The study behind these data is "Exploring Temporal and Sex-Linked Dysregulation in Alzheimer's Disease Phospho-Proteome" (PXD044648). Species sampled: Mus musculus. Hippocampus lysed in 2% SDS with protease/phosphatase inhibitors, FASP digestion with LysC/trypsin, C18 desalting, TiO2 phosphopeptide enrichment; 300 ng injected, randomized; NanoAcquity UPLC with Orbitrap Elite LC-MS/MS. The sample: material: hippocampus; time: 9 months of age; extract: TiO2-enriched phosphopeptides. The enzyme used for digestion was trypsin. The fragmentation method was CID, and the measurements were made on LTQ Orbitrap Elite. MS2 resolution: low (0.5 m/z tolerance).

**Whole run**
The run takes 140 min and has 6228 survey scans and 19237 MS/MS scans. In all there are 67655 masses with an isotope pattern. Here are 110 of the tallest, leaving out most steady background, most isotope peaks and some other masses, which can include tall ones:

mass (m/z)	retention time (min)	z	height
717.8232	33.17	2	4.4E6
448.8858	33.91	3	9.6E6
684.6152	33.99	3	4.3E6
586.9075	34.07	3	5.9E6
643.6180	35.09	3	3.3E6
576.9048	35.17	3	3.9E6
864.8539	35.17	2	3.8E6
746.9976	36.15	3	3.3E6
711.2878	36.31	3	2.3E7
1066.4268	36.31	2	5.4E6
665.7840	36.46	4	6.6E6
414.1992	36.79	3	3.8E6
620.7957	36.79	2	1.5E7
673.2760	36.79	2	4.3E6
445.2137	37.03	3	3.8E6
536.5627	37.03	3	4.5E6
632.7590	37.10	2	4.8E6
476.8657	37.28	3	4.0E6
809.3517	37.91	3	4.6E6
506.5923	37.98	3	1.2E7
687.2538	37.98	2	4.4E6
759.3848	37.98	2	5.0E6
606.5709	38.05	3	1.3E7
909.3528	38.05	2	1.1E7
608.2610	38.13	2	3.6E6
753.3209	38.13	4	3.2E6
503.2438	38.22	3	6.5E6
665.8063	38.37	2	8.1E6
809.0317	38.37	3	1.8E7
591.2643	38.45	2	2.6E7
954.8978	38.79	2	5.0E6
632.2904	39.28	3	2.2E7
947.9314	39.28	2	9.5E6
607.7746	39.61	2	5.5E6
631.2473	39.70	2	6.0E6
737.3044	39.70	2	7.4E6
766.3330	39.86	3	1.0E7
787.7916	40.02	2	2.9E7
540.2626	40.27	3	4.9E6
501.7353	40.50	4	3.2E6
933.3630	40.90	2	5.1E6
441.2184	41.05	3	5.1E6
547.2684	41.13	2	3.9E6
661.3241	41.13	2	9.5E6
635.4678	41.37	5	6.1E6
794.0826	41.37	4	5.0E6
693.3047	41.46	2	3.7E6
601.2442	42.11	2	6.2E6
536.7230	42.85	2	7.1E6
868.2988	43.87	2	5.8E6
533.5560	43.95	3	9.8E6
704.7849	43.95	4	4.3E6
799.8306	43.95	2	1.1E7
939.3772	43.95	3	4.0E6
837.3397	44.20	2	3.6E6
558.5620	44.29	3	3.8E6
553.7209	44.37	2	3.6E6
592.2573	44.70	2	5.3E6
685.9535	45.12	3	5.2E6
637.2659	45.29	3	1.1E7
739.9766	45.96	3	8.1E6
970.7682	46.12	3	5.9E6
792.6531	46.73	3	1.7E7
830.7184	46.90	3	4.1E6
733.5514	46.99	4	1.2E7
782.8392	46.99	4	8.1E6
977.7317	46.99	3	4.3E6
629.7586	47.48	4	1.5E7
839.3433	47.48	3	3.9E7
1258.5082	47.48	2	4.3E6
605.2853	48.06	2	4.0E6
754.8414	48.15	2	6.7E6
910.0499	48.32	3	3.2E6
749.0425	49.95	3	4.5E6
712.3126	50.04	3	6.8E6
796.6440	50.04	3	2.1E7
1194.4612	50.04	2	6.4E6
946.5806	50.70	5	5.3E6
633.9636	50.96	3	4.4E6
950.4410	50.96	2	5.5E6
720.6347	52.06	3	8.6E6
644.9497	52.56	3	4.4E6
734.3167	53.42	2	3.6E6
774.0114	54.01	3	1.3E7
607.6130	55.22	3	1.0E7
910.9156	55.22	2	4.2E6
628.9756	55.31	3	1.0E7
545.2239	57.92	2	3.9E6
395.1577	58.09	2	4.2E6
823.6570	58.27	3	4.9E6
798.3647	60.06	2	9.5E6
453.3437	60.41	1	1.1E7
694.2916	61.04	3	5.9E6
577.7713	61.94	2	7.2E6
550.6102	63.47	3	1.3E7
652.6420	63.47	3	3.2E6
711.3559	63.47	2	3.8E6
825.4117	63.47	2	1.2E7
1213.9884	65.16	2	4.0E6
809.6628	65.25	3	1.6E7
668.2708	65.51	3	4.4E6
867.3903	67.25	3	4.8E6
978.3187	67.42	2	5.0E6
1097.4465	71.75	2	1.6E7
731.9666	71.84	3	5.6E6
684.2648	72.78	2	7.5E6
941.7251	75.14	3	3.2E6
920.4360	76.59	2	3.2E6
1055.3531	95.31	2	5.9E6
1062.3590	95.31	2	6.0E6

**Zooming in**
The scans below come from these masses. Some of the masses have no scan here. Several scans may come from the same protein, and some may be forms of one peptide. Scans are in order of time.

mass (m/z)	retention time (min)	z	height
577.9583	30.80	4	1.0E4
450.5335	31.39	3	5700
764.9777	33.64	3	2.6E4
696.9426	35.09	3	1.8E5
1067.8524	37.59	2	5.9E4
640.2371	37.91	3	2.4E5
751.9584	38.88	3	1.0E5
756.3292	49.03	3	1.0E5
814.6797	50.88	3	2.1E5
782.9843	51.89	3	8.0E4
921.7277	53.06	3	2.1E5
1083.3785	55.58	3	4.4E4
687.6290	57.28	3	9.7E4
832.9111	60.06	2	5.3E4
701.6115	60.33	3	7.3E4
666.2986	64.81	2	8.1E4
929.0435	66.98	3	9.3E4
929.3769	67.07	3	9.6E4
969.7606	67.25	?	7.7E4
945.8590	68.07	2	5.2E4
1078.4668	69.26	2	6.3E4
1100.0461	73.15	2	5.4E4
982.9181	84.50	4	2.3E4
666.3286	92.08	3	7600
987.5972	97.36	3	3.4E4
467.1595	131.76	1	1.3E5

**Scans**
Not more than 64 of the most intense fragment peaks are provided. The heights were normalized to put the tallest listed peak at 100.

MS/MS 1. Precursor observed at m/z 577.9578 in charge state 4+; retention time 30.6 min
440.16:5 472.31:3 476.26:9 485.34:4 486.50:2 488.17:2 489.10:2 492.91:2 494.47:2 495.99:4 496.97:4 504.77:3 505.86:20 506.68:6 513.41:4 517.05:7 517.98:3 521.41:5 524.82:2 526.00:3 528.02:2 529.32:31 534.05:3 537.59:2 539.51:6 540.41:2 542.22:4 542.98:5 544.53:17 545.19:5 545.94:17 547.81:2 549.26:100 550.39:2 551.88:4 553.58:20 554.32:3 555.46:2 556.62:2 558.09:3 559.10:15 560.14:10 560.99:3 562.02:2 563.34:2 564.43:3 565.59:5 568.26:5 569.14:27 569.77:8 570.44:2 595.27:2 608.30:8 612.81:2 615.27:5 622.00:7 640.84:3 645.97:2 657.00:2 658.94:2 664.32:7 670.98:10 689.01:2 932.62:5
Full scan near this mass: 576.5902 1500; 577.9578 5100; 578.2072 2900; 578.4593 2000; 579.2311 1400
Best hit: no confident match

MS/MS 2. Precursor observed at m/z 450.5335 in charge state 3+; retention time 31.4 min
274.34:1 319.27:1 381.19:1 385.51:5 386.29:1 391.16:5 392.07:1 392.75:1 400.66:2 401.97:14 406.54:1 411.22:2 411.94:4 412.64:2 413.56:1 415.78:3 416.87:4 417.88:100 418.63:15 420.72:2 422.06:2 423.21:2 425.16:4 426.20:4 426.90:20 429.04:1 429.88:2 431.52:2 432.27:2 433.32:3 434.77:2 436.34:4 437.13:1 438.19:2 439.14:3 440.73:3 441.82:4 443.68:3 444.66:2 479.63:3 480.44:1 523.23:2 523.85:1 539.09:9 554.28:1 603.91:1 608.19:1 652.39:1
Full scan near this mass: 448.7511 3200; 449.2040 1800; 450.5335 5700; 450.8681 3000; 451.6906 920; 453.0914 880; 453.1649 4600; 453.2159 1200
Best hit: no reliable match

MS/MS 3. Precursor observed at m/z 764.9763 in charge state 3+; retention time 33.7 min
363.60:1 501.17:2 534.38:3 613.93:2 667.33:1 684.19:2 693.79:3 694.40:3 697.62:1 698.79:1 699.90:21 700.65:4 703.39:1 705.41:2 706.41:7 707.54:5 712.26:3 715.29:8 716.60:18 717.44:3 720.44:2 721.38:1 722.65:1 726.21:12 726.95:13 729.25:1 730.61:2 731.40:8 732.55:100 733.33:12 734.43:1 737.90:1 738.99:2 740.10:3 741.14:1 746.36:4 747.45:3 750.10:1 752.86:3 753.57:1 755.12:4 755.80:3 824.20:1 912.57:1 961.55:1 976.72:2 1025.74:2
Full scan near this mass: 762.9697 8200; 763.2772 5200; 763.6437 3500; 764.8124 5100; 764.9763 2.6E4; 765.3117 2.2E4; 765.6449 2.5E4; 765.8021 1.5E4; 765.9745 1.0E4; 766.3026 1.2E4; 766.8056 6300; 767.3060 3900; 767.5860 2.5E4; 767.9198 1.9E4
Best hit: RGGRDS[+79.9663]DQDS[+79.9663]AEEGTAEKPK
Certainty: high, 85%
Not ruled out: nothing close
From: F-box/LRR-repeat protein 3 (Fbxl3, Q8C4V4)
Marked peaks:
ion	m/z
b(9)++	534.38
b(19)+++	716.60
b(7)-H3PO4 or y(13)-H2O++	726.21
precursor-H3PO4+++	732.55

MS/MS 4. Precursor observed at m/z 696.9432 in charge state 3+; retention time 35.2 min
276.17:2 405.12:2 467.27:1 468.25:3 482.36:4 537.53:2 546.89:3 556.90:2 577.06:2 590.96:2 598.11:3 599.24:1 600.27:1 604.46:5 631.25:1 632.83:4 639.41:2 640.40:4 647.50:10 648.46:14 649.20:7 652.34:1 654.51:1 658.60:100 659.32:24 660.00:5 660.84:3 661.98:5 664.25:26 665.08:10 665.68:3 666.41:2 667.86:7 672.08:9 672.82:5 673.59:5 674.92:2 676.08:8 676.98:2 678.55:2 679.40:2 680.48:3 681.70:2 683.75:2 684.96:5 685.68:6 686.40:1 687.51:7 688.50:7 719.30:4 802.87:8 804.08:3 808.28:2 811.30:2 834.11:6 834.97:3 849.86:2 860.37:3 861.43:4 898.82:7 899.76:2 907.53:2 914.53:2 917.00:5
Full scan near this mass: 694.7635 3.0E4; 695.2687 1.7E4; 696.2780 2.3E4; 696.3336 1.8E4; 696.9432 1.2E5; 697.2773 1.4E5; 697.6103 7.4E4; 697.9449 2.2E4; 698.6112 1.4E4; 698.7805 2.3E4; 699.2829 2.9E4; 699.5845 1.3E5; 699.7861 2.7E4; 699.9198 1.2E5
Best hit: QKIDS[+79.9663]DDDEEKEGDEEK
Certainty: very high, 99%
Not ruled out: nothing close
From: Protein IWS1 homolog (Iws1, Q8C1D8)
Marked peaks:
ion	m/z
y(8)++	482.36
y(9)++	546.89
y(10)++	604.46
y(11)++	661.98
y(12)++	719.30
y(13)++	802.87
y(14)++	860.37
y(15)++	917.00
b(4)-NH3	468.25
b(16)+++ or y(16)-H2O+++	648.46
precursor-H3PO4+++	664.25

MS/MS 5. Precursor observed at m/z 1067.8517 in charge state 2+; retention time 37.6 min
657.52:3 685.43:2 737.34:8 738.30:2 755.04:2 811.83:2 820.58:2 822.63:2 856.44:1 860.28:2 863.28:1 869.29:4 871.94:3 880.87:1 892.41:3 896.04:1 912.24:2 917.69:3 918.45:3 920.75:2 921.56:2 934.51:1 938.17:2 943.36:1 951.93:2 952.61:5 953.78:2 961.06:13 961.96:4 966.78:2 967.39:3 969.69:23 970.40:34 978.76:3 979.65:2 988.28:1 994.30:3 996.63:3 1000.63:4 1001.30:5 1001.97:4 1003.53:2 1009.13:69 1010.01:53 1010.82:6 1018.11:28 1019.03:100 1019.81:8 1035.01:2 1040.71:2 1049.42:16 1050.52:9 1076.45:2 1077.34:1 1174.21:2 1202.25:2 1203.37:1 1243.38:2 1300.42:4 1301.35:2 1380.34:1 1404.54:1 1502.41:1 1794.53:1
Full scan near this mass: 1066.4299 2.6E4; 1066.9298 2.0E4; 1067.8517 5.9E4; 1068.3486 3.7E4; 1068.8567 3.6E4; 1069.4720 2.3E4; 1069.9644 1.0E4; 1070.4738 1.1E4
Best hit: AMGDEESGDS[+79.9663]DGS[+79.9663]PKTS[+79.9663]PK
Certainty: moderate, 75%
Not ruled out: AMGDEESGDS[+79.9663]DGS[+79.9663]PKT[+79.9663]SPK - very low, 10%; AMGDEES[+79.9663]GDSDGS[+79.9663]PKTS[+79.9663]PK - very low, 5%
The doubt is over which residue is modified.
From: Disks large-associated protein 3 (Dlgap3, Q6PFD5)
Marked peaks, assuming the first:
ion	m/z
y(6)	737.34
y(10)	1243.38
b(9)	892.41
y(13)-H3PO4	1404.54
y(15)-H2O++	871.94
b(13)-H3PO4	1300.42
b(10)-H3PO4 or y(8)	961.06
precursor-H3PO4++	1019.03
y(6) 13C	738.30
b(13)-H3PO4 13C	1301.35

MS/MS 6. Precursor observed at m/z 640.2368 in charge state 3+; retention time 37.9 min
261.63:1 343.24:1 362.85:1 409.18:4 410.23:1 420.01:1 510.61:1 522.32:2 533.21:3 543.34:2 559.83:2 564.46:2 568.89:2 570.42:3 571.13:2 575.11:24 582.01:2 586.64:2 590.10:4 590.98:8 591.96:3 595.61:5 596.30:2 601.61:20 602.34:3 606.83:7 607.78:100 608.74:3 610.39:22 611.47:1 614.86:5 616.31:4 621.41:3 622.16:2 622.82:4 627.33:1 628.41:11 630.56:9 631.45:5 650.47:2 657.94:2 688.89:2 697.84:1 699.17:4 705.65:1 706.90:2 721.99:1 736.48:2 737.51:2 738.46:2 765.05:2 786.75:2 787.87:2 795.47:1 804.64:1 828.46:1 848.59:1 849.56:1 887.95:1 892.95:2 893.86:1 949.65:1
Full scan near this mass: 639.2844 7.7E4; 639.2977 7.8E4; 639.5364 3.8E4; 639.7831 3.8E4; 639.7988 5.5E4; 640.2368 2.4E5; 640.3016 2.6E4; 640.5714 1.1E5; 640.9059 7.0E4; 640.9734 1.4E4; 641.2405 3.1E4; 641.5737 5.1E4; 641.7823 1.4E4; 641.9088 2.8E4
Best hit: GSSDGRGS[+79.9663]DS[+79.9663]ESDLPHR
Certainty: very low, 35%
Not ruled out: GSSDGRGS[+79.9663]DSES[+79.9663]DLPHR - very low, 25%; GSS[+79.9663]DGRGSDS[+79.9663]ESDLPHR - very low, 10%; GSSDGRGSDS[+79.9663]ES[+79.9663]DLPHR - very low, 5%
The doubt is over which residue is modified.
From: LIM and calponin homology domains-containing protein 1 (Limch1, Q3UH68), if the peptide is right
Marked peaks, assuming the first:
ion	m/z
y(3)	409.18
y(4)	522.32
b(13)++	699.17
precursor-H3PO4+++	607.78
y(3) 13C	410.23

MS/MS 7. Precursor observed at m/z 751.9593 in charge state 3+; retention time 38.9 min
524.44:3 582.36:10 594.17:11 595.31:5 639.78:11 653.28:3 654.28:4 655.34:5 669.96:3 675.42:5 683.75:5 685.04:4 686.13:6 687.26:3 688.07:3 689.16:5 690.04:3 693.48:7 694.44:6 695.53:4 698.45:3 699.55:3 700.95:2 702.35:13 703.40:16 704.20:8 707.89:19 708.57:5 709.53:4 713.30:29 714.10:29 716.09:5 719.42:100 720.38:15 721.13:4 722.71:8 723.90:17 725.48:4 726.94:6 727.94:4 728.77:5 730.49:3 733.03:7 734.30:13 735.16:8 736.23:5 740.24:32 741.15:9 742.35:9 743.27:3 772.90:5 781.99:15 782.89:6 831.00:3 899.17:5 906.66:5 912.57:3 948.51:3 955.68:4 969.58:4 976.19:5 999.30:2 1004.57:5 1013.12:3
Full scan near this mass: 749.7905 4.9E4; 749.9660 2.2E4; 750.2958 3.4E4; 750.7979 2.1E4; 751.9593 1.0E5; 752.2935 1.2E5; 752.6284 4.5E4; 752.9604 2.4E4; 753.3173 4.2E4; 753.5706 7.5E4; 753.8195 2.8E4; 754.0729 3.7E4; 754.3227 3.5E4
Best hit: not identified

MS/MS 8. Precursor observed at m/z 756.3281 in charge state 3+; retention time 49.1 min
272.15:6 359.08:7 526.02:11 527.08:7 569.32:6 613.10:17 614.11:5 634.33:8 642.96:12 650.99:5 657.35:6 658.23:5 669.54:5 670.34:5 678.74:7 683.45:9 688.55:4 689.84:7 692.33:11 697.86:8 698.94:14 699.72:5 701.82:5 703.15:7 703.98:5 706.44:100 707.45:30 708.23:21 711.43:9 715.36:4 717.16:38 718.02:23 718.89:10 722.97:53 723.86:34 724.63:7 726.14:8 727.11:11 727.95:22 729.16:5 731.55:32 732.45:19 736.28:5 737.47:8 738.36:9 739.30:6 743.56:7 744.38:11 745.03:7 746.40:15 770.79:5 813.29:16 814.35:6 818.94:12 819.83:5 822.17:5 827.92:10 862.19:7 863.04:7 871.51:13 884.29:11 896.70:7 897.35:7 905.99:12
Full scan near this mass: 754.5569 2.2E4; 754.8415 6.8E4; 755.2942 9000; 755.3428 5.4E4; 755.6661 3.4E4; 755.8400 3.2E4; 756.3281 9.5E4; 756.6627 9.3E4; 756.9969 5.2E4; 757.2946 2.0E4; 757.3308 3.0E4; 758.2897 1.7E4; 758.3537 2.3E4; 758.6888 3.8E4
Best hit: RQSS[+79.9663]VTSQSQDVASLSS[+79.9663]PSR
Certainty: very low, 25%
Not ruled out: RQS[+79.9663]SVTSQSQDVASLSS[+79.9663]PSR - very low, 20%; RQSSVTSQS[+79.9663]QDVASLSS[+79.9663]PSR - very low, 20%; RQSSVT[+79.9663]SQSQDVASLSS[+79.9663]PSR - very low, 10%
The doubt is over which residue is modified.
From: Calcium-transporting ATPase (Atp2b2, S4R1C4), if the peptide is right
Marked peaks, assuming the first:
ion	m/z
y(3)	359.08
y(4)	526.02
y(5)	613.10
y(6)	726.14
y(7)	813.29
y(8)	884.29
y(12)++	657.35
b(11)++	642.96
b(12)++	692.33
b(13)++	727.95
b(15)++	827.92
b(16)++	871.51
y(7)-H3PO4	715.36
b(12)-H2O++	683.45
b(13)-H3PO4++	678.74
b(15)-H2O++	818.94
b(17)-H3PO4++	905.99
y(5) 13C	614.11
y(7) 13C	814.35

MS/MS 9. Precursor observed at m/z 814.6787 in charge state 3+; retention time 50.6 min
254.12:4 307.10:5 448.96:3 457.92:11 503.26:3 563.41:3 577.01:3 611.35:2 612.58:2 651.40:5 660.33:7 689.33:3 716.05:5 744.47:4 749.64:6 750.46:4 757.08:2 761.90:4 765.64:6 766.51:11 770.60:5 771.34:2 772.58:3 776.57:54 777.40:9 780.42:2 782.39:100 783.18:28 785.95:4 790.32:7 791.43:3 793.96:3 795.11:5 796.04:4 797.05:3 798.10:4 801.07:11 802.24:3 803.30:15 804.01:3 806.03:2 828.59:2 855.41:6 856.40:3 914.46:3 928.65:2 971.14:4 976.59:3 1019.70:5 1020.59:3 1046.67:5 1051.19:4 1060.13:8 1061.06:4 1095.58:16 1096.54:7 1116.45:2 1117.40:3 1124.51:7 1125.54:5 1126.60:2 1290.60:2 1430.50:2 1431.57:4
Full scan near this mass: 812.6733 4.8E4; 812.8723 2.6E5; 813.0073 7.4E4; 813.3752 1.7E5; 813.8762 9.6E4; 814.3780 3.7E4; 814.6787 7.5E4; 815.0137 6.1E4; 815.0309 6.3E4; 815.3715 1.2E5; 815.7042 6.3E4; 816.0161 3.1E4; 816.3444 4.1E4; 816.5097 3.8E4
Best hit: LPAPQEDTAS[+79.9663]EAGT[+79.9663]PQGEVQTR
Certainty: low, 60%
Not ruled out: LPAPQEDT[+79.9663]ASEAGT[+79.9663]PQGEVQTR - very low, 30%
The doubt is over which residue is modified.
From: RNA-binding protein Raly (Raly, Q64012)
Marked peaks, assuming the first:
ion	m/z
y(4)	503.26
y(6)	689.33
y(8)	914.46
y(8)++	457.92
y(9)	1095.58
b(12)	1290.60
y(11)-H3PO4++	563.41
b(14)-H3PO4	1430.50
b(16)-H3PO4++	828.59
precursor-H3PO4+++	782.39
y(9) 13C	1096.54

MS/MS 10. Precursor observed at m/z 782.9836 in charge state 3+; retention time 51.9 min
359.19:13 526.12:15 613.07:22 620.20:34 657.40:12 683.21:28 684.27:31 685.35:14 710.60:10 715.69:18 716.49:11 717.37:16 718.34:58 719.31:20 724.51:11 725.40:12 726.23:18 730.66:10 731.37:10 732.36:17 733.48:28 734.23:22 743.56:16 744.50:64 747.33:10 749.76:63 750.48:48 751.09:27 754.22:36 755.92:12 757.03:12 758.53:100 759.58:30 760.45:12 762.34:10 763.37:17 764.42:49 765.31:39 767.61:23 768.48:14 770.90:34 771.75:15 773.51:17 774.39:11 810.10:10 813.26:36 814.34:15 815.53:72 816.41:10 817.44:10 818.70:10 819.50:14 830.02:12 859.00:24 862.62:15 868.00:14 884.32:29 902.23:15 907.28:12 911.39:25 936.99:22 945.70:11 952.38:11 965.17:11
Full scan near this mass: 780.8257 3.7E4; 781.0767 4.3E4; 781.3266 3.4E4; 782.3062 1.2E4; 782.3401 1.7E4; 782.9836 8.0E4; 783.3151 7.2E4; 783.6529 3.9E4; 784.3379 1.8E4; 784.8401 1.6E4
Best hit: RQS[+79.9663]S[+79.9663]VTSQSQDVASLSS[+79.9663]PSR
Certainty: very low, 25%
Not ruled out: RQS[+79.9663]SVTSQS[+79.9663]QDVASLSS[+79.9663]PSR - very low, 10%; RQS[+79.9663]SVTS[+79.9663]QSQDVASLSS[+79.9663]PSR - very low, 10%; RQSS[+79.9663]VTSQS[+79.9663]QDVASLSS[+79.9663]PSR - very low, 10%
The doubt is over which residue is modified.
From: Calcium-transporting ATPase (Atp2b2, S4R1C4), if the peptide is right
Marked peaks, assuming the first:
ion	m/z
y(3)	359.19
y(4)	526.12
y(5)	613.07
y(6)	726.23
y(7)	813.26
y(8)	884.32
y(12)++	657.40
y(15)++	815.53
b(5)	718.34
b(12)++	732.36
b(15)++	868.00
b(16)++	911.39
b(5)-H3PO4	620.20
b(14)-H3PO4++	762.34
b(16)-H3PO4++	862.62
b(12)-H3PO4++ or b(11)++	683.21
precursor-H3PO4+++	750.48
b(5) 13C	719.31
y(7) 13C	814.34

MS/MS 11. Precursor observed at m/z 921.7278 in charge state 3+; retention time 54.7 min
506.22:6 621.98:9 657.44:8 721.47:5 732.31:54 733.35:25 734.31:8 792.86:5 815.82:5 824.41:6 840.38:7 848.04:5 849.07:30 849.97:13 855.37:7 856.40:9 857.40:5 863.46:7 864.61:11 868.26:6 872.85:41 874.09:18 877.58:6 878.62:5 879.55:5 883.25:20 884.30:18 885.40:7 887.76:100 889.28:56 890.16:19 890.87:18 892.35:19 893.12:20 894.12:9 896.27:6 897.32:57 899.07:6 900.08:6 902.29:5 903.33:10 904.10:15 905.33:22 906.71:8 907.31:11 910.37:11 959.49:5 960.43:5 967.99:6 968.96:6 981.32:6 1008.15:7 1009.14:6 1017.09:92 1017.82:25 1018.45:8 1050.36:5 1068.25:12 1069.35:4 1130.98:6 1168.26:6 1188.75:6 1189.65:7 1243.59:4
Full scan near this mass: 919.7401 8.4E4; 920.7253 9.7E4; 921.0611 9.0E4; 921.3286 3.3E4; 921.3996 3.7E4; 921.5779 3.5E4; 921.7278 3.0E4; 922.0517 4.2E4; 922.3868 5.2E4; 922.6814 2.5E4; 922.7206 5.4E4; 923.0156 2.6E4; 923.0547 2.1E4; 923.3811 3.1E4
Best hit: no confident match

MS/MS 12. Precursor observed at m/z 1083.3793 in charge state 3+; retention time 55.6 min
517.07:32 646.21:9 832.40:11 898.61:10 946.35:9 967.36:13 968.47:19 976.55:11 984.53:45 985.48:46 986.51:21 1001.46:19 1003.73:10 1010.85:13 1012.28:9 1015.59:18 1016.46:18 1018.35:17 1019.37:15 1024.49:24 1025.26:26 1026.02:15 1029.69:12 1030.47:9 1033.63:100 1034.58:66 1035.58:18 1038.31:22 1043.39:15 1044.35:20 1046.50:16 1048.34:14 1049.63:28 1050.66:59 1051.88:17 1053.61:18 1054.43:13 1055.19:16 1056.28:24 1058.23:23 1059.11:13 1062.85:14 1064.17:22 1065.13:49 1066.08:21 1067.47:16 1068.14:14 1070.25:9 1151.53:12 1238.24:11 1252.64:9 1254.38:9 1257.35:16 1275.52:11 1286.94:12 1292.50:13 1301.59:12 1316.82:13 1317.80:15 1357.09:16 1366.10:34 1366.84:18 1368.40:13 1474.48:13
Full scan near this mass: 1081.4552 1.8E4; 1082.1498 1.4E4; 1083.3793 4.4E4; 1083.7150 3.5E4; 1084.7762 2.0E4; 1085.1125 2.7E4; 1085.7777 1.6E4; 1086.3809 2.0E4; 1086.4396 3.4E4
Best hit: S[+79.9663]PNPSDGGGDTPLAQS[+79.9663]DEEDGDDGGAEPGPC[+57.0215]S isolated at M+1
Certainty: low, 40%
Not ruled out: SPNPS[+79.9663]DGGGDTPLAQS[+79.9663]DEEDGDDGGAEPGPC[+57.0215]S isolated at M+1 - very low, 10%
The doubt is over which residue is modified.
From: Dysbindin domain-containing protein 2 (Dbndd2, Q9CRD4), if the peptide is right
Marked peaks, assuming the first:
ion	m/z
y(5)	517.07
y(6)	646.21
y(10)	946.35
b(13)	1275.52
b(15)	1474.48
b(22)++	1151.53
b(26)++	1301.59
b(27)++	1366.10
b(11)-H3PO4	967.36
b(11)-NH3	1048.34
b(26)-H3PO4++	1252.64
b(27)-H2O++	1357.09
b(20)++ or b(11)	1065.13
precursor-H3PO4+++	1050.66

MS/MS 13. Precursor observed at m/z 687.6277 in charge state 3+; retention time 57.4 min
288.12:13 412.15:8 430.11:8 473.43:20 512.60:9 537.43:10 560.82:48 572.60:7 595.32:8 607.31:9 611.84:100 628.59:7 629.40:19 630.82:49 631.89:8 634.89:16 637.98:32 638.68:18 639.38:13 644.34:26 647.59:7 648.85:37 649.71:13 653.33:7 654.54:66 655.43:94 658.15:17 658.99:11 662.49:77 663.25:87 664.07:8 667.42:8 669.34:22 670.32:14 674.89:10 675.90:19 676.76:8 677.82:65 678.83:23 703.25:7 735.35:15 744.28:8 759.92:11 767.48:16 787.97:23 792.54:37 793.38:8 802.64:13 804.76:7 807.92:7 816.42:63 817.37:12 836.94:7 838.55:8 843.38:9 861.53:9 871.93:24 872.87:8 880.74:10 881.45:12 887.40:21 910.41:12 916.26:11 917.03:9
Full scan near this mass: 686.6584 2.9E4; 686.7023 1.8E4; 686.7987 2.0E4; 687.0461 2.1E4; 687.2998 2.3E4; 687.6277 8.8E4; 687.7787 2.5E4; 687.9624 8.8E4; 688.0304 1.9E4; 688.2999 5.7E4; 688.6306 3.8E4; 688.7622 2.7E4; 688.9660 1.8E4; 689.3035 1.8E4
Best hit: ASAAEGSEAS[+79.9663]PPS[+79.9663]LRSDLR
Certainty: low, 55%
Not ruled out: ASAAEGSEAS[+79.9663]PPSLRS[+79.9663]DLR - low, 45%
The doubt is over which residue is modified.
From: Kelch repeat and BTB domain-containing protein 11 (Kbtbd11, Q8BNW9)
Marked peaks, assuming the first:
ion	m/z
y(2)	288.12
y(9)++	560.82
y(10)++	644.34
y(12)++	744.28
y(13)++	787.97
y(14)++	816.42
y(15)++	880.74
y(16)++	916.26
b(8)	703.25
b(17)++	887.40
y(10)-H3PO4++	595.32
y(11)-H3PO4++	630.82
y(14)-H3PO4++	767.48
b(5)-H2O	412.15
b(10)-H3PO4	843.38
b(17)-H3PO4++	838.55
b(5) or y(10)+++	430.11
precursor-H3PO4+++	655.43

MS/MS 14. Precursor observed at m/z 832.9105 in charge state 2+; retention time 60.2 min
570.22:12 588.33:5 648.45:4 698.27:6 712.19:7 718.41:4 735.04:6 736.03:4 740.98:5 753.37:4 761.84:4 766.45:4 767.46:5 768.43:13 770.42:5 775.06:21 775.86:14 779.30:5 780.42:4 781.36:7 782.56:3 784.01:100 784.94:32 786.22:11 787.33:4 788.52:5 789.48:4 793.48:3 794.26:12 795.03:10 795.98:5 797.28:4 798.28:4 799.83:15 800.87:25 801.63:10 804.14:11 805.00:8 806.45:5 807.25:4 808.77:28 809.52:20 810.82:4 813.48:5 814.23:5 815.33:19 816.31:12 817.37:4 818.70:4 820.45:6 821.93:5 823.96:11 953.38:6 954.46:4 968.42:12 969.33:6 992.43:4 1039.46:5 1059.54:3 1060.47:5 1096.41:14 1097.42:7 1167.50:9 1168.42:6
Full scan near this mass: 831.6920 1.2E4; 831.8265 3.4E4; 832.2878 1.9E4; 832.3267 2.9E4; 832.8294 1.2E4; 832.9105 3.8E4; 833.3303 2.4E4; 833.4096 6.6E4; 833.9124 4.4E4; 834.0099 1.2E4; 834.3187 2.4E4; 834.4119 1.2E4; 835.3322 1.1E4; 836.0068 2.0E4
Best hit: KLIDLES[+79.9663]PTPESQK
Certainty: low, 60%
Not ruled out: KLIDLESPT[+79.9663]PESQK - very low, 30%
The doubt is over which residue is modified.
From: Signal-induced proliferation-associated 1-like protein 1 (Sipa1l1, Q8C0T5)
Marked peaks, assuming the first:
ion	m/z
y(5)	588.33
y(7)	786.22
y(8)	953.38
y(5)-H2O	570.22
y(7)-H2O	768.43
b(7)-H3PO4	781.36
b(9)-H2O	1059.54
b(9)-NH3	1060.47
precursor-H3PO4++	784.01
precursor-H2O++	823.96
b(7)-H3PO4 13C	782.56
y(7) 13C	787.33
y(8) 13C	954.46

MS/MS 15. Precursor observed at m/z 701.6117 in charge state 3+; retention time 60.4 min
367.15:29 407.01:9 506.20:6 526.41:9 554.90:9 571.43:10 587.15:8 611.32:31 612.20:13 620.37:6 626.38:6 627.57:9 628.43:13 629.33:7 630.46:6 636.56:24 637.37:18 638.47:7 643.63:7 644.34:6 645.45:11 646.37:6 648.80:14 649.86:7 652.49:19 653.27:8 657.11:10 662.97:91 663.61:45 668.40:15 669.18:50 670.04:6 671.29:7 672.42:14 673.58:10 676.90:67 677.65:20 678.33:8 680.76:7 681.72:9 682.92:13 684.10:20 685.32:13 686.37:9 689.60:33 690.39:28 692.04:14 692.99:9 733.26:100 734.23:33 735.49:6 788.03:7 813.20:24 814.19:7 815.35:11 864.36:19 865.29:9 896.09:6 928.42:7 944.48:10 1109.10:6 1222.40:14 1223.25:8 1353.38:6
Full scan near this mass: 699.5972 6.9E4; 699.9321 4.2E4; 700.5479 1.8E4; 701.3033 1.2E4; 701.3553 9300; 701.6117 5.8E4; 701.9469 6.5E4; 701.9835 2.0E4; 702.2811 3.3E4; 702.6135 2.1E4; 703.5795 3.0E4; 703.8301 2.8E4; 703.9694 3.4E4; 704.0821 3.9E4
Best hit: QSS[+79.9663]FPHC[+57.0215]SDLMPSGSEEK
Certainty: low, 60%
Not ruled out: QS[+79.9663]SFPHC[+57.0215]SDLMPSGSEEK - very low, 15%; QSSFPHC[+57.0215]S[+79.9663]DLMPSGSEEK - very low, 10%
The doubt is over which residue is modified.
From: Potassium voltage-gated channel subfamily A member 4 (Kcna4, Q61423)
Marked peaks, assuming the first:
ion	m/z
y(7)	733.26
y(7)++	367.15
y(8)	864.36
y(16)++	944.48
b(8)++	506.20
b(10)++	620.37
y(17)-H3PO4+++	626.38
b(9)-H2O++	554.90
b(10)-H3PO4++	571.43
b(10)-H2O++	611.32
b(11)-NH3	1353.38
b(11)-H2O++	676.90
precursor-H3PO4+++	669.18
y(8) 13C	865.29

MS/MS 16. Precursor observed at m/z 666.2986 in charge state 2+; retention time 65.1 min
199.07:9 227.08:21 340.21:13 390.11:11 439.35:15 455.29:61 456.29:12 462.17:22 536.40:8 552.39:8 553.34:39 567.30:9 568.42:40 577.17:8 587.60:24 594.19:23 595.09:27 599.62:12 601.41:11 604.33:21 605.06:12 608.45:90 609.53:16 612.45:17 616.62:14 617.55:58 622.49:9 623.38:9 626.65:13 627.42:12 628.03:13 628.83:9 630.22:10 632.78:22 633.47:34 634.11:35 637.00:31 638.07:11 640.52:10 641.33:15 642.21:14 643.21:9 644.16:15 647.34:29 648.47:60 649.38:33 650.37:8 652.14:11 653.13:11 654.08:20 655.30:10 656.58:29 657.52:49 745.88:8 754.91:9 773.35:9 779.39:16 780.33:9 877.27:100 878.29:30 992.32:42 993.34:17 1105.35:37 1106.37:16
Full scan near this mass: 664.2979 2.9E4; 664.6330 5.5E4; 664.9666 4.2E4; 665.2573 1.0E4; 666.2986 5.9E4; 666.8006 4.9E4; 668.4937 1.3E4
Best hit: LLLDPSS[+79.9663]T[+79.9663]PTK
Certainty: low, 40%
Not ruled out: LLLDPS[+79.9663]ST[+79.9663]PTK - very low, 20%; LLLDPSS[+79.9663]TPT[+79.9663]K - very low, 15%; LLLDPSST[+79.9663]PT[+79.9663]K - very low, 10%
The doubt is over which residue is modified.
From: Ragulator complex protein LAMTOR1 (Lamtor1, Q9CQ22)
Marked peaks, assuming the first:
ion	m/z
y(7)	877.27
y(7)++	439.35
y(8)	992.32
y(9)	1105.35
y(9)++	553.34
b(2)	227.08
b(3)	340.21
b(4)	455.29
b(5)	552.39
y(7)-H3PO4	779.39
a(2)	199.07
precursor-H3PO4++	617.55
precursor-H2O++	657.52
b(4) 13C	456.29
y(7) 13C	878.29
y(8) 13C	993.34
y(9) 13C	1106.37

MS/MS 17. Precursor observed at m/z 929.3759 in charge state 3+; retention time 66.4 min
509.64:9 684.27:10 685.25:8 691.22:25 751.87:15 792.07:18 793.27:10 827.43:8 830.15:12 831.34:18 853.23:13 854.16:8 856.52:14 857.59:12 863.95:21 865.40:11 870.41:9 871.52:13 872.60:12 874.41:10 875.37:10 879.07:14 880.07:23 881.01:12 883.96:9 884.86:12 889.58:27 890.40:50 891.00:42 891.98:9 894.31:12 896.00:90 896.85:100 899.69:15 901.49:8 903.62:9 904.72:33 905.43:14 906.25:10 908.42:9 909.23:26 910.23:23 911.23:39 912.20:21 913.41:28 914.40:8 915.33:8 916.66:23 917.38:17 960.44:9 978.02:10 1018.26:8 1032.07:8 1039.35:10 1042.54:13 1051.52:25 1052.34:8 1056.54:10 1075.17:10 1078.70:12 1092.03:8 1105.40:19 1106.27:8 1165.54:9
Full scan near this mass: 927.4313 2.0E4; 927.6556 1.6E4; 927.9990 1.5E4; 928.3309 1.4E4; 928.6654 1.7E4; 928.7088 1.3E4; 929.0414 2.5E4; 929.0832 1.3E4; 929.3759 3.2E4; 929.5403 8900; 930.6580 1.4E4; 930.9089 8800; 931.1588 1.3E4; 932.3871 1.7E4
Best hit: QSQIQVFEDGADT[+79.9663]TS[+79.9663]PETPDSSASK isolated at M+1
Certainty: very low, 30%
Not ruled out: QSQIQVFEDGADTTS[+79.9663]PET[+79.9663]PDSSASK isolated at M+1 - very low, 15%; QSQIQVFEDGADTT[+79.9663]S[+79.9663]PETPDSSASK isolated at M+1 - very low, 10%; QSQIQVFEDGADTT[+79.9663]SPET[+79.9663]PDSSASK isolated at M+1 - very low, 5%
The doubt is over which residue is modified.
From: Dynactin subunit 1 (Dctn1, O08788), if the peptide is right
Marked peaks, assuming the first:
ion	m/z
y(7)	691.22
y(10)	1018.26
y(15)++	827.43
y(17)++	913.41
y(18)++	978.02
y(19)++	1051.52
b(6)	684.27
b(7)	831.34
b(8)	960.44
y(20)-H2O++	1092.03
b(14)-H3PO4++	751.87
precursor-H3PO4+++	896.85

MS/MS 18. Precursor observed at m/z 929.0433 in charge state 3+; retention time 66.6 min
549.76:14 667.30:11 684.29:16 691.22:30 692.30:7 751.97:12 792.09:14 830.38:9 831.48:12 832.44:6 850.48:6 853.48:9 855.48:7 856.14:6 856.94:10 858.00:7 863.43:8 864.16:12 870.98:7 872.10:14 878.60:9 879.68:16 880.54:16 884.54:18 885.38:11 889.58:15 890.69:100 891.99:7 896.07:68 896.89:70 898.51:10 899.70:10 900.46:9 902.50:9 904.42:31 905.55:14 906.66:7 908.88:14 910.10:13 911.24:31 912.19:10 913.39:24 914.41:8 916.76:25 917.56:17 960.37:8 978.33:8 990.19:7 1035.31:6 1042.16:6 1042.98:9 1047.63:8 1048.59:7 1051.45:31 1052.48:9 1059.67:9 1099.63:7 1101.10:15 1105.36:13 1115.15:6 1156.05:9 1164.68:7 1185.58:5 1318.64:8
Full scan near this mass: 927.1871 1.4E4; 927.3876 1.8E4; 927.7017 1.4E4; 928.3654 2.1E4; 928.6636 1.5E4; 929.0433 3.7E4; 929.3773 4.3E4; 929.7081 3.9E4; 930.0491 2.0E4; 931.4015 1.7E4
Best hit: QSQIQVFEDGADTTS[+79.9663]PET[+79.9663]PDSSASK
Certainty: low, 45%
Not ruled out: QSQIQVFEDGADT[+79.9663]TSPET[+79.9663]PDSSASK - very low, 10%; QSQIQVFEDGADTT[+79.9663]SPET[+79.9663]PDSSASK - very low, 10%; QSQIQVFEDGADT[+79.9663]TS[+79.9663]PETPDSSASK - very low, 10%
The doubt is over which residue is modified.
From: Dynactin subunit 1 (Dctn1, O08788), if the peptide is right
Marked peaks, assuming the first:
ion	m/z
y(7)	691.22
y(8)	872.10
y(10)++	549.76
y(14)++	792.09
y(16)++	856.14
y(17)++	913.39
y(19)++	1051.45
y(20)++	1101.10
b(6)	684.29
b(7)	831.48
b(8)	960.37
b(12)	1318.64
y(17)-H2O++	904.42
b(6)-NH3	667.30
b(11)-H2O	1185.58
b(14)-H2O++	751.97
precursor-H3PO4+++	896.07
y(7) 13C	692.30
b(7) 13C	832.44

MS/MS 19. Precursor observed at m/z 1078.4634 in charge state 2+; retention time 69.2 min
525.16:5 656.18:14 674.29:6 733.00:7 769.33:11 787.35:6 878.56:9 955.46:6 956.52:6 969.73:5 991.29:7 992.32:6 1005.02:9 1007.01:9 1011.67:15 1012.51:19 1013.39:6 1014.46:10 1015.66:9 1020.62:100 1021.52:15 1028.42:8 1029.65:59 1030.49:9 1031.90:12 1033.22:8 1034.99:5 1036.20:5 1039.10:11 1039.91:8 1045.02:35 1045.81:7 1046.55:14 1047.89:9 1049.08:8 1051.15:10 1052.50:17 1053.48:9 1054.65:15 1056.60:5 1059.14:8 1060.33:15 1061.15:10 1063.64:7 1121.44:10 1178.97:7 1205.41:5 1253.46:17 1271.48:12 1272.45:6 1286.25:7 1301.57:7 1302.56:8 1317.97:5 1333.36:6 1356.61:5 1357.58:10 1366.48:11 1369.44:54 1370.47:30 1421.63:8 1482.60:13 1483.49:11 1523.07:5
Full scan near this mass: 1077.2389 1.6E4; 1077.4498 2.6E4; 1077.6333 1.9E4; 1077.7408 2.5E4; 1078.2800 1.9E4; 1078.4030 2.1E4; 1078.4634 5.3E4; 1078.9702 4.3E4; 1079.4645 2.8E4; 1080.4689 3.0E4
Best hit: ISEASWLPEEHYSSS[+79.9663]PEK
Certainty: low, 50%
Not ruled out: ISEASWLPEEHYS[+79.9663]SSPEK - very low, 25%; ISEASWLPEEHYSS[+79.9663]SPEK - very low, 15%
The doubt is over which residue is modified.
From: DmX-like protein 1 (Dmxl1, Q6PNC0)
Marked peaks, assuming the first:
ion	m/z
y(8)	1014.46
y(11)	1369.44
y(12)	1482.60
y(14)++	878.56
b(6)	674.29
b(7)	787.35
y(11)-H3PO4	1271.48
b(6)-H2O	656.18
b(7)-H2O	769.33
b(17)-H3PO4++	956.52
precursor-H3PO4++	1029.65
y(11) 13C	1370.47
y(12) 13C	1483.49

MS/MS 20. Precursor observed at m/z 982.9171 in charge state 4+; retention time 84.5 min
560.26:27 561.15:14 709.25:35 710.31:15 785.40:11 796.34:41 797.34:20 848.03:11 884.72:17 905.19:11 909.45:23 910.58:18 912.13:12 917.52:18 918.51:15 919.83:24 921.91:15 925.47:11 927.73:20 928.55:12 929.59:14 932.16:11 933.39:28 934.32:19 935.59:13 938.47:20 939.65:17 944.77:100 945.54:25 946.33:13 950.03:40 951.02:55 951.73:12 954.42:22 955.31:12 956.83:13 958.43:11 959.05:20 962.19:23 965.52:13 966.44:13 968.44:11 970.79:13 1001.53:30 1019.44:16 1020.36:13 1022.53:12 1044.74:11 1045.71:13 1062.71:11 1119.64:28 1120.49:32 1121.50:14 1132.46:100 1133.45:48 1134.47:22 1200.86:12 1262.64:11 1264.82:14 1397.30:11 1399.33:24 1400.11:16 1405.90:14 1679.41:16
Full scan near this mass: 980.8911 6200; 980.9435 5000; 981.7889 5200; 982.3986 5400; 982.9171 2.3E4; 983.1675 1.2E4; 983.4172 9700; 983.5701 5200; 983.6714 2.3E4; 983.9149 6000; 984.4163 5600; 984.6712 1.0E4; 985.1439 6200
Best hit: LPQSGSQSSM[+15.9949]IPS[+79.9663]PPEDDEEEDNDEPLLSGFGDVSK
Certainty: high, 90%
Not ruled out: nothing close
From: Rab GTPase-activating protein 1 (Rabgap1, A2AWA9)
Marked peaks:
ion	m/z
y(7)	709.25
y(8)	796.34
y(9)	909.45
y(10)	1022.53
y(11)	1119.64
y(11)++	560.26
y(25)++	1399.33
b(8)	785.40
b(10)	1019.44
b(11)	1132.46
precursor-H3PO4++++	958.43
y(7) 13C	710.31
y(8) 13C	797.34
b(10) 13C	1020.36
b(11) 13C	1133.45

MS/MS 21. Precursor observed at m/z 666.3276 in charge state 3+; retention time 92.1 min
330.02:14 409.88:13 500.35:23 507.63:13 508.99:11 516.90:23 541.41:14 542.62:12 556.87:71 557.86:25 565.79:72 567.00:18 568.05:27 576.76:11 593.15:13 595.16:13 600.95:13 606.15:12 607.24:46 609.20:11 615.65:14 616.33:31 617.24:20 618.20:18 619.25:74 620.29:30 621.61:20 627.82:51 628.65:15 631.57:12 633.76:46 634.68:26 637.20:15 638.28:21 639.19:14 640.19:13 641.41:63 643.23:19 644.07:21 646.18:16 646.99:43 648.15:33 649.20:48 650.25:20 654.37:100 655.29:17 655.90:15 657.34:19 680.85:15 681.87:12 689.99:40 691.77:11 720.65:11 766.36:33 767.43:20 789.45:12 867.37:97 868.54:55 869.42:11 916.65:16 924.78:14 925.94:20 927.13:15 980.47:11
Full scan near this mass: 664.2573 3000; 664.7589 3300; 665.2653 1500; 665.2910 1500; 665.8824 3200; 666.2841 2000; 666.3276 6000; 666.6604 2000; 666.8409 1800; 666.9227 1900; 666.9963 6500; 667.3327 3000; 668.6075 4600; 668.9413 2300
Best hit: PKS[+79.9663]PEPEATLTFPFLDK
Certainty: very high, 99%
Not ruled out: nothing close
From: LIM and calponin homology domains-containing protein 1 (Limch1, Q3UH68)
Marked peaks:
ion	m/z
y(6)	766.36
y(7)	867.37
y(8)	980.47
y(9)++	541.41
y(10)++	576.76
y(11)++	641.41
b(10)++	565.79
b(11)++	616.33
b(16)++	925.94
b(8)-H3PO4++	409.88
b(10)-H3PO4++	516.90
b(10)-H2O++	556.87
y(5) or b(5)	619.25
y(12)++ or b(12)++	689.99
precursor-H3PO4+++	633.76
y(6) 13C	767.43

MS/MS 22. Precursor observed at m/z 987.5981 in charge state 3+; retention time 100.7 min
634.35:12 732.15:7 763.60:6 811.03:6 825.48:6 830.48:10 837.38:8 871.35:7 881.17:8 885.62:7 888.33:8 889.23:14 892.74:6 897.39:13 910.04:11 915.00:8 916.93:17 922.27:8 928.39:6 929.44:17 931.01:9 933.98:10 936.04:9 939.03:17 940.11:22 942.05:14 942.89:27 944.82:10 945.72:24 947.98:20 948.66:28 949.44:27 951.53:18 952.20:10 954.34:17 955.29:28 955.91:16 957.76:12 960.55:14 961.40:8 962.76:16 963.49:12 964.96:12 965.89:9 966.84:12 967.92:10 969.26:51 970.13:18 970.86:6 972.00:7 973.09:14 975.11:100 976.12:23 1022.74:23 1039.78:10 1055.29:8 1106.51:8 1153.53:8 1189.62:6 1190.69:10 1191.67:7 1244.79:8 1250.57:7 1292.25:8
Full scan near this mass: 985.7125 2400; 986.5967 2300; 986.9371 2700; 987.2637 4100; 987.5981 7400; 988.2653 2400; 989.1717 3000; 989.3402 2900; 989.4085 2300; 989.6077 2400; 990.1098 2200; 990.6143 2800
Best hit: no reliable match

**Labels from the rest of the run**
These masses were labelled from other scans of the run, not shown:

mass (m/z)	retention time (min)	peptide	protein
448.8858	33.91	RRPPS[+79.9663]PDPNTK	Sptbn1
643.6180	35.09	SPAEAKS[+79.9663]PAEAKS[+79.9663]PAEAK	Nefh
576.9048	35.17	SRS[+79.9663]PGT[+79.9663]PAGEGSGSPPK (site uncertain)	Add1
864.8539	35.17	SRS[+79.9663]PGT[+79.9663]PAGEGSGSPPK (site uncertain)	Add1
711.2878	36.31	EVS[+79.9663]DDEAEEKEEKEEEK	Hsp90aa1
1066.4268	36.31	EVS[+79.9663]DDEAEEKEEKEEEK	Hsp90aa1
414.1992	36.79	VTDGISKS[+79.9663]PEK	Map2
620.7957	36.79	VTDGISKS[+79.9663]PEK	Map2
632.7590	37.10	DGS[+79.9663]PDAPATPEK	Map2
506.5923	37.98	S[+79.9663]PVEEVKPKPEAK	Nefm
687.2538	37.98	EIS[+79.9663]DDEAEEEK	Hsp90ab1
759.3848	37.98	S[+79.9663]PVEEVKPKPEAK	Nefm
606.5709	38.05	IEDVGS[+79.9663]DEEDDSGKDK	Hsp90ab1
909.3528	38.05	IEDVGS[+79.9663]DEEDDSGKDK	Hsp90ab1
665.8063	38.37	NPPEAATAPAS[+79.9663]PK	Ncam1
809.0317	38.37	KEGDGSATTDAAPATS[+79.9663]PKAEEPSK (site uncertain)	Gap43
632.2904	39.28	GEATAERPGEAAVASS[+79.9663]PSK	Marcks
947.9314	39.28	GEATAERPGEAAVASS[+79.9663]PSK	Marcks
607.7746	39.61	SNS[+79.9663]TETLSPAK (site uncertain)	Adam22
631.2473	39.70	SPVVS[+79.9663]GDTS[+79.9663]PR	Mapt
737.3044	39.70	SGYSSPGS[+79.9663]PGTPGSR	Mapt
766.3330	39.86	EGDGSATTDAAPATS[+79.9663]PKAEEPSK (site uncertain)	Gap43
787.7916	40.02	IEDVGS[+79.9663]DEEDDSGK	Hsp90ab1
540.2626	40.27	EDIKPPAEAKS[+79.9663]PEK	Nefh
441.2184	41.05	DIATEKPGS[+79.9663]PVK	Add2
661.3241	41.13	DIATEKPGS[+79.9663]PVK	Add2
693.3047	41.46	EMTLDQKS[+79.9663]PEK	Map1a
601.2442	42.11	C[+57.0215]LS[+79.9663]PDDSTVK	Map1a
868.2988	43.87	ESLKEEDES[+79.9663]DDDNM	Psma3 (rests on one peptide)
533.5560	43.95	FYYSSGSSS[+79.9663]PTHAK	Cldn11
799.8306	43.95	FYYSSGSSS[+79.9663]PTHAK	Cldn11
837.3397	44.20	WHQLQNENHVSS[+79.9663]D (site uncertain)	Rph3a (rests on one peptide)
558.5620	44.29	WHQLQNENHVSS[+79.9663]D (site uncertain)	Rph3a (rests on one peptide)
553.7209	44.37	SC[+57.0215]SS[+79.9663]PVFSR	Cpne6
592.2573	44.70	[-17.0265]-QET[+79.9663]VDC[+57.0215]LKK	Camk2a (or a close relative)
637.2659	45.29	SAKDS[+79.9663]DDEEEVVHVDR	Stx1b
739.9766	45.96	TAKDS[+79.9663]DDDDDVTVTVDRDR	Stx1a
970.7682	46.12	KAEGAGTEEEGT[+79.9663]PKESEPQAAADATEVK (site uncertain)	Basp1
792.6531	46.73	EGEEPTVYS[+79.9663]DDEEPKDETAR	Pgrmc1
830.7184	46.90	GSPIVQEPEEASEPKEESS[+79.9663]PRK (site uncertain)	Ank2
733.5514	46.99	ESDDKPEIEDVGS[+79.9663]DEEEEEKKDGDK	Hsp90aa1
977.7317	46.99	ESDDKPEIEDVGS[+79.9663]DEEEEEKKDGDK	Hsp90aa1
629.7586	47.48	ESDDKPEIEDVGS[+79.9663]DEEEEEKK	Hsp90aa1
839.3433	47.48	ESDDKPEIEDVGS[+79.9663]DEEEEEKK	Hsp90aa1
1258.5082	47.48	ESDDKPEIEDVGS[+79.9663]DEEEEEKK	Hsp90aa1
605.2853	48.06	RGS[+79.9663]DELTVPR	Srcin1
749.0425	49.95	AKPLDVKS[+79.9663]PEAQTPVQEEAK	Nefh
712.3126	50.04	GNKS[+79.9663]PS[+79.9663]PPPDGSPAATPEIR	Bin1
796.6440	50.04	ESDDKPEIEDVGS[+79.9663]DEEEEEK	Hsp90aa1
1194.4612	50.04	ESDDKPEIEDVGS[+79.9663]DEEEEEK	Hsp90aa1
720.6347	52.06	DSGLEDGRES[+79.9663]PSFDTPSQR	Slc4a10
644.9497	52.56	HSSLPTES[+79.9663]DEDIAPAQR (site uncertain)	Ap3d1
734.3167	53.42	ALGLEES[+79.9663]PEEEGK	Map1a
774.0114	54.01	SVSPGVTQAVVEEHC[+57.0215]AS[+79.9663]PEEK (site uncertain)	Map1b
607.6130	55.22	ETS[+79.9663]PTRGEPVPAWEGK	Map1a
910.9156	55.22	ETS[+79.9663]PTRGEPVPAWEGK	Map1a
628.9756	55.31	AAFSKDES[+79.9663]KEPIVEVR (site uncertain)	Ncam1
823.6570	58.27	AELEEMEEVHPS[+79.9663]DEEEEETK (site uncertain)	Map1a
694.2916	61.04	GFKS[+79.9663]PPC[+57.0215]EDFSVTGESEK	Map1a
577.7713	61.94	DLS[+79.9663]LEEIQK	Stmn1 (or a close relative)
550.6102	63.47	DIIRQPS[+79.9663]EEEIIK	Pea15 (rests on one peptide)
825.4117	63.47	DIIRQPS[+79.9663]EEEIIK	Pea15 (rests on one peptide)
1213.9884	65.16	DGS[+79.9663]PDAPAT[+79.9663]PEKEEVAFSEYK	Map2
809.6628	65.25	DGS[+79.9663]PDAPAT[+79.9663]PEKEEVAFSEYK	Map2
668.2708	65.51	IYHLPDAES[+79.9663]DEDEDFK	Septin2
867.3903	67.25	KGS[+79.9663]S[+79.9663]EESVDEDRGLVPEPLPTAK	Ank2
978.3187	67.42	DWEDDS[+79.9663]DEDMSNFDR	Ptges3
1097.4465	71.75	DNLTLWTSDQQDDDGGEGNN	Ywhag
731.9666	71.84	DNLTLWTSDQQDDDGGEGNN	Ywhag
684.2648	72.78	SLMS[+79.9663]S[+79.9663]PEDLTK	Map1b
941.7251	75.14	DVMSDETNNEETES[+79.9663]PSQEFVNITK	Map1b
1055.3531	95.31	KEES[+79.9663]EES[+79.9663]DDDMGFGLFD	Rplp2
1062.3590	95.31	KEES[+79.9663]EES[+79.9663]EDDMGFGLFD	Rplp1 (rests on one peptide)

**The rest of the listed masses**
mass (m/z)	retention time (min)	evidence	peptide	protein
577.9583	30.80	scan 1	not assigned	-
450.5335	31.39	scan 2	not assigned	-
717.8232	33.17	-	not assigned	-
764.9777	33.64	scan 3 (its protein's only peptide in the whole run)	RGGRDS[+79.9663]DQDS[+79.9663]AEEGTAEKPK	Fbxl3 (rests on one peptide)
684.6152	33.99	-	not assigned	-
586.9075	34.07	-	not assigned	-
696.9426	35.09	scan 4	QKIDS[+79.9663]DDDEEKEGDEEK	Iws1
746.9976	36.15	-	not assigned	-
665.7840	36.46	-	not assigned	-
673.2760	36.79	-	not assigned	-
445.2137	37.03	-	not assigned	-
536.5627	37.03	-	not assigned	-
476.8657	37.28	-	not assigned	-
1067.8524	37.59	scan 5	AMGDEESGDS[+79.9663]DGS[+79.9663]PKTS[+79.9663]PK (site uncertain)	Dlgap3
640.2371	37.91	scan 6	GSSDGRGS[+79.9663]DS[+79.9663]ESDLPHR (only a guess)	Limch1, if the peptide is right
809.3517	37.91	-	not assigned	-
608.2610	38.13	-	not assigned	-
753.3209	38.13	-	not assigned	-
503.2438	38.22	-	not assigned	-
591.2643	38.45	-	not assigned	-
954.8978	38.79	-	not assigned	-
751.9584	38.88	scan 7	not assigned	-
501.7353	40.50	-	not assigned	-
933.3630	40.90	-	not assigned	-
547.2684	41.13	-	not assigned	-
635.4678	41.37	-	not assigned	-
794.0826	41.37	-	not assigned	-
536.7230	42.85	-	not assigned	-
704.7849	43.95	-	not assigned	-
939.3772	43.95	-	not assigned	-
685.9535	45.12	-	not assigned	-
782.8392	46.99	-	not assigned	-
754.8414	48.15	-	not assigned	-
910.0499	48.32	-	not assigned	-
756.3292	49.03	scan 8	RQSS[+79.9663]VTSQSQDVASLSS[+79.9663]PSR (only a guess)	Atp2b2, if the peptide is right
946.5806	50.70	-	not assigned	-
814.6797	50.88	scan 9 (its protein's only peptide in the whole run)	LPAPQEDTAS[+79.9663]EAGT[+79.9663]PQGEVQTR (site uncertain)	Raly (rests on one peptide)
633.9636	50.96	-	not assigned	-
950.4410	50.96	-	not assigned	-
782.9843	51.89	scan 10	RQS[+79.9663]S[+79.9663]VTSQSQDVASLSS[+79.9663]PSR (only a guess)	Atp2b2, if the peptide is right
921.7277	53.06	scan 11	not assigned	-
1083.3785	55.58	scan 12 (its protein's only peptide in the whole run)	S[+79.9663]PNPSDGGGDTPLAQS[+79.9663]DEEDGDDGGAEPGPC[+57.0215]S isolated at M+1 (only a guess)	Dbndd2, if the peptide is right (rests on one peptide)
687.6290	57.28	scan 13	ASAAEGSEAS[+79.9663]PPS[+79.9663]LRSDLR (site uncertain)	Kbtbd11
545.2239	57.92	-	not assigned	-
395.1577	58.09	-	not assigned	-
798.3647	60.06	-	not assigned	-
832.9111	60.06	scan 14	KLIDLES[+79.9663]PTPESQK (site uncertain)	Sipa1l1
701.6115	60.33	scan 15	QSS[+79.9663]FPHC[+57.0215]SDLMPSGSEEK (site uncertain)	Kcna4
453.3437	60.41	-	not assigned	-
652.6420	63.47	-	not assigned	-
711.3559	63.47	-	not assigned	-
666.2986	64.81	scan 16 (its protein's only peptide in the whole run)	LLLDPSS[+79.9663]T[+79.9663]PTK (site uncertain)	Lamtor1 (rests on one peptide)
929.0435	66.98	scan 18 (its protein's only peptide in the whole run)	QSQIQVFEDGADTTS[+79.9663]PET[+79.9663]PDSSASK (only a guess)	Dctn1, if the peptide is right (rests on one peptide)
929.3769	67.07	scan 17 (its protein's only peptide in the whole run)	QSQIQVFEDGADT[+79.9663]TS[+79.9663]PETPDSSASK isolated at M+1 (only a guess)	Dctn1, if the peptide is right (rests on one peptide)
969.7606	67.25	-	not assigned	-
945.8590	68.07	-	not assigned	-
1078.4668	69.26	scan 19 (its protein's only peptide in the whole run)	ISEASWLPEEHYSSS[+79.9663]PEK (site uncertain)	Dmxl1 (rests on one peptide)
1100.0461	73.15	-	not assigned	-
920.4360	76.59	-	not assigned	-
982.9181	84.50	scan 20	LPQSGSQSSM[+15.9949]IPS[+79.9663]PPEDDEEEDNDEPLLSGFGDVSK	Rabgap1
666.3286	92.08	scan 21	PKS[+79.9663]PEPEATLTFPFLDK	Limch1
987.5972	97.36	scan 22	not assigned	-
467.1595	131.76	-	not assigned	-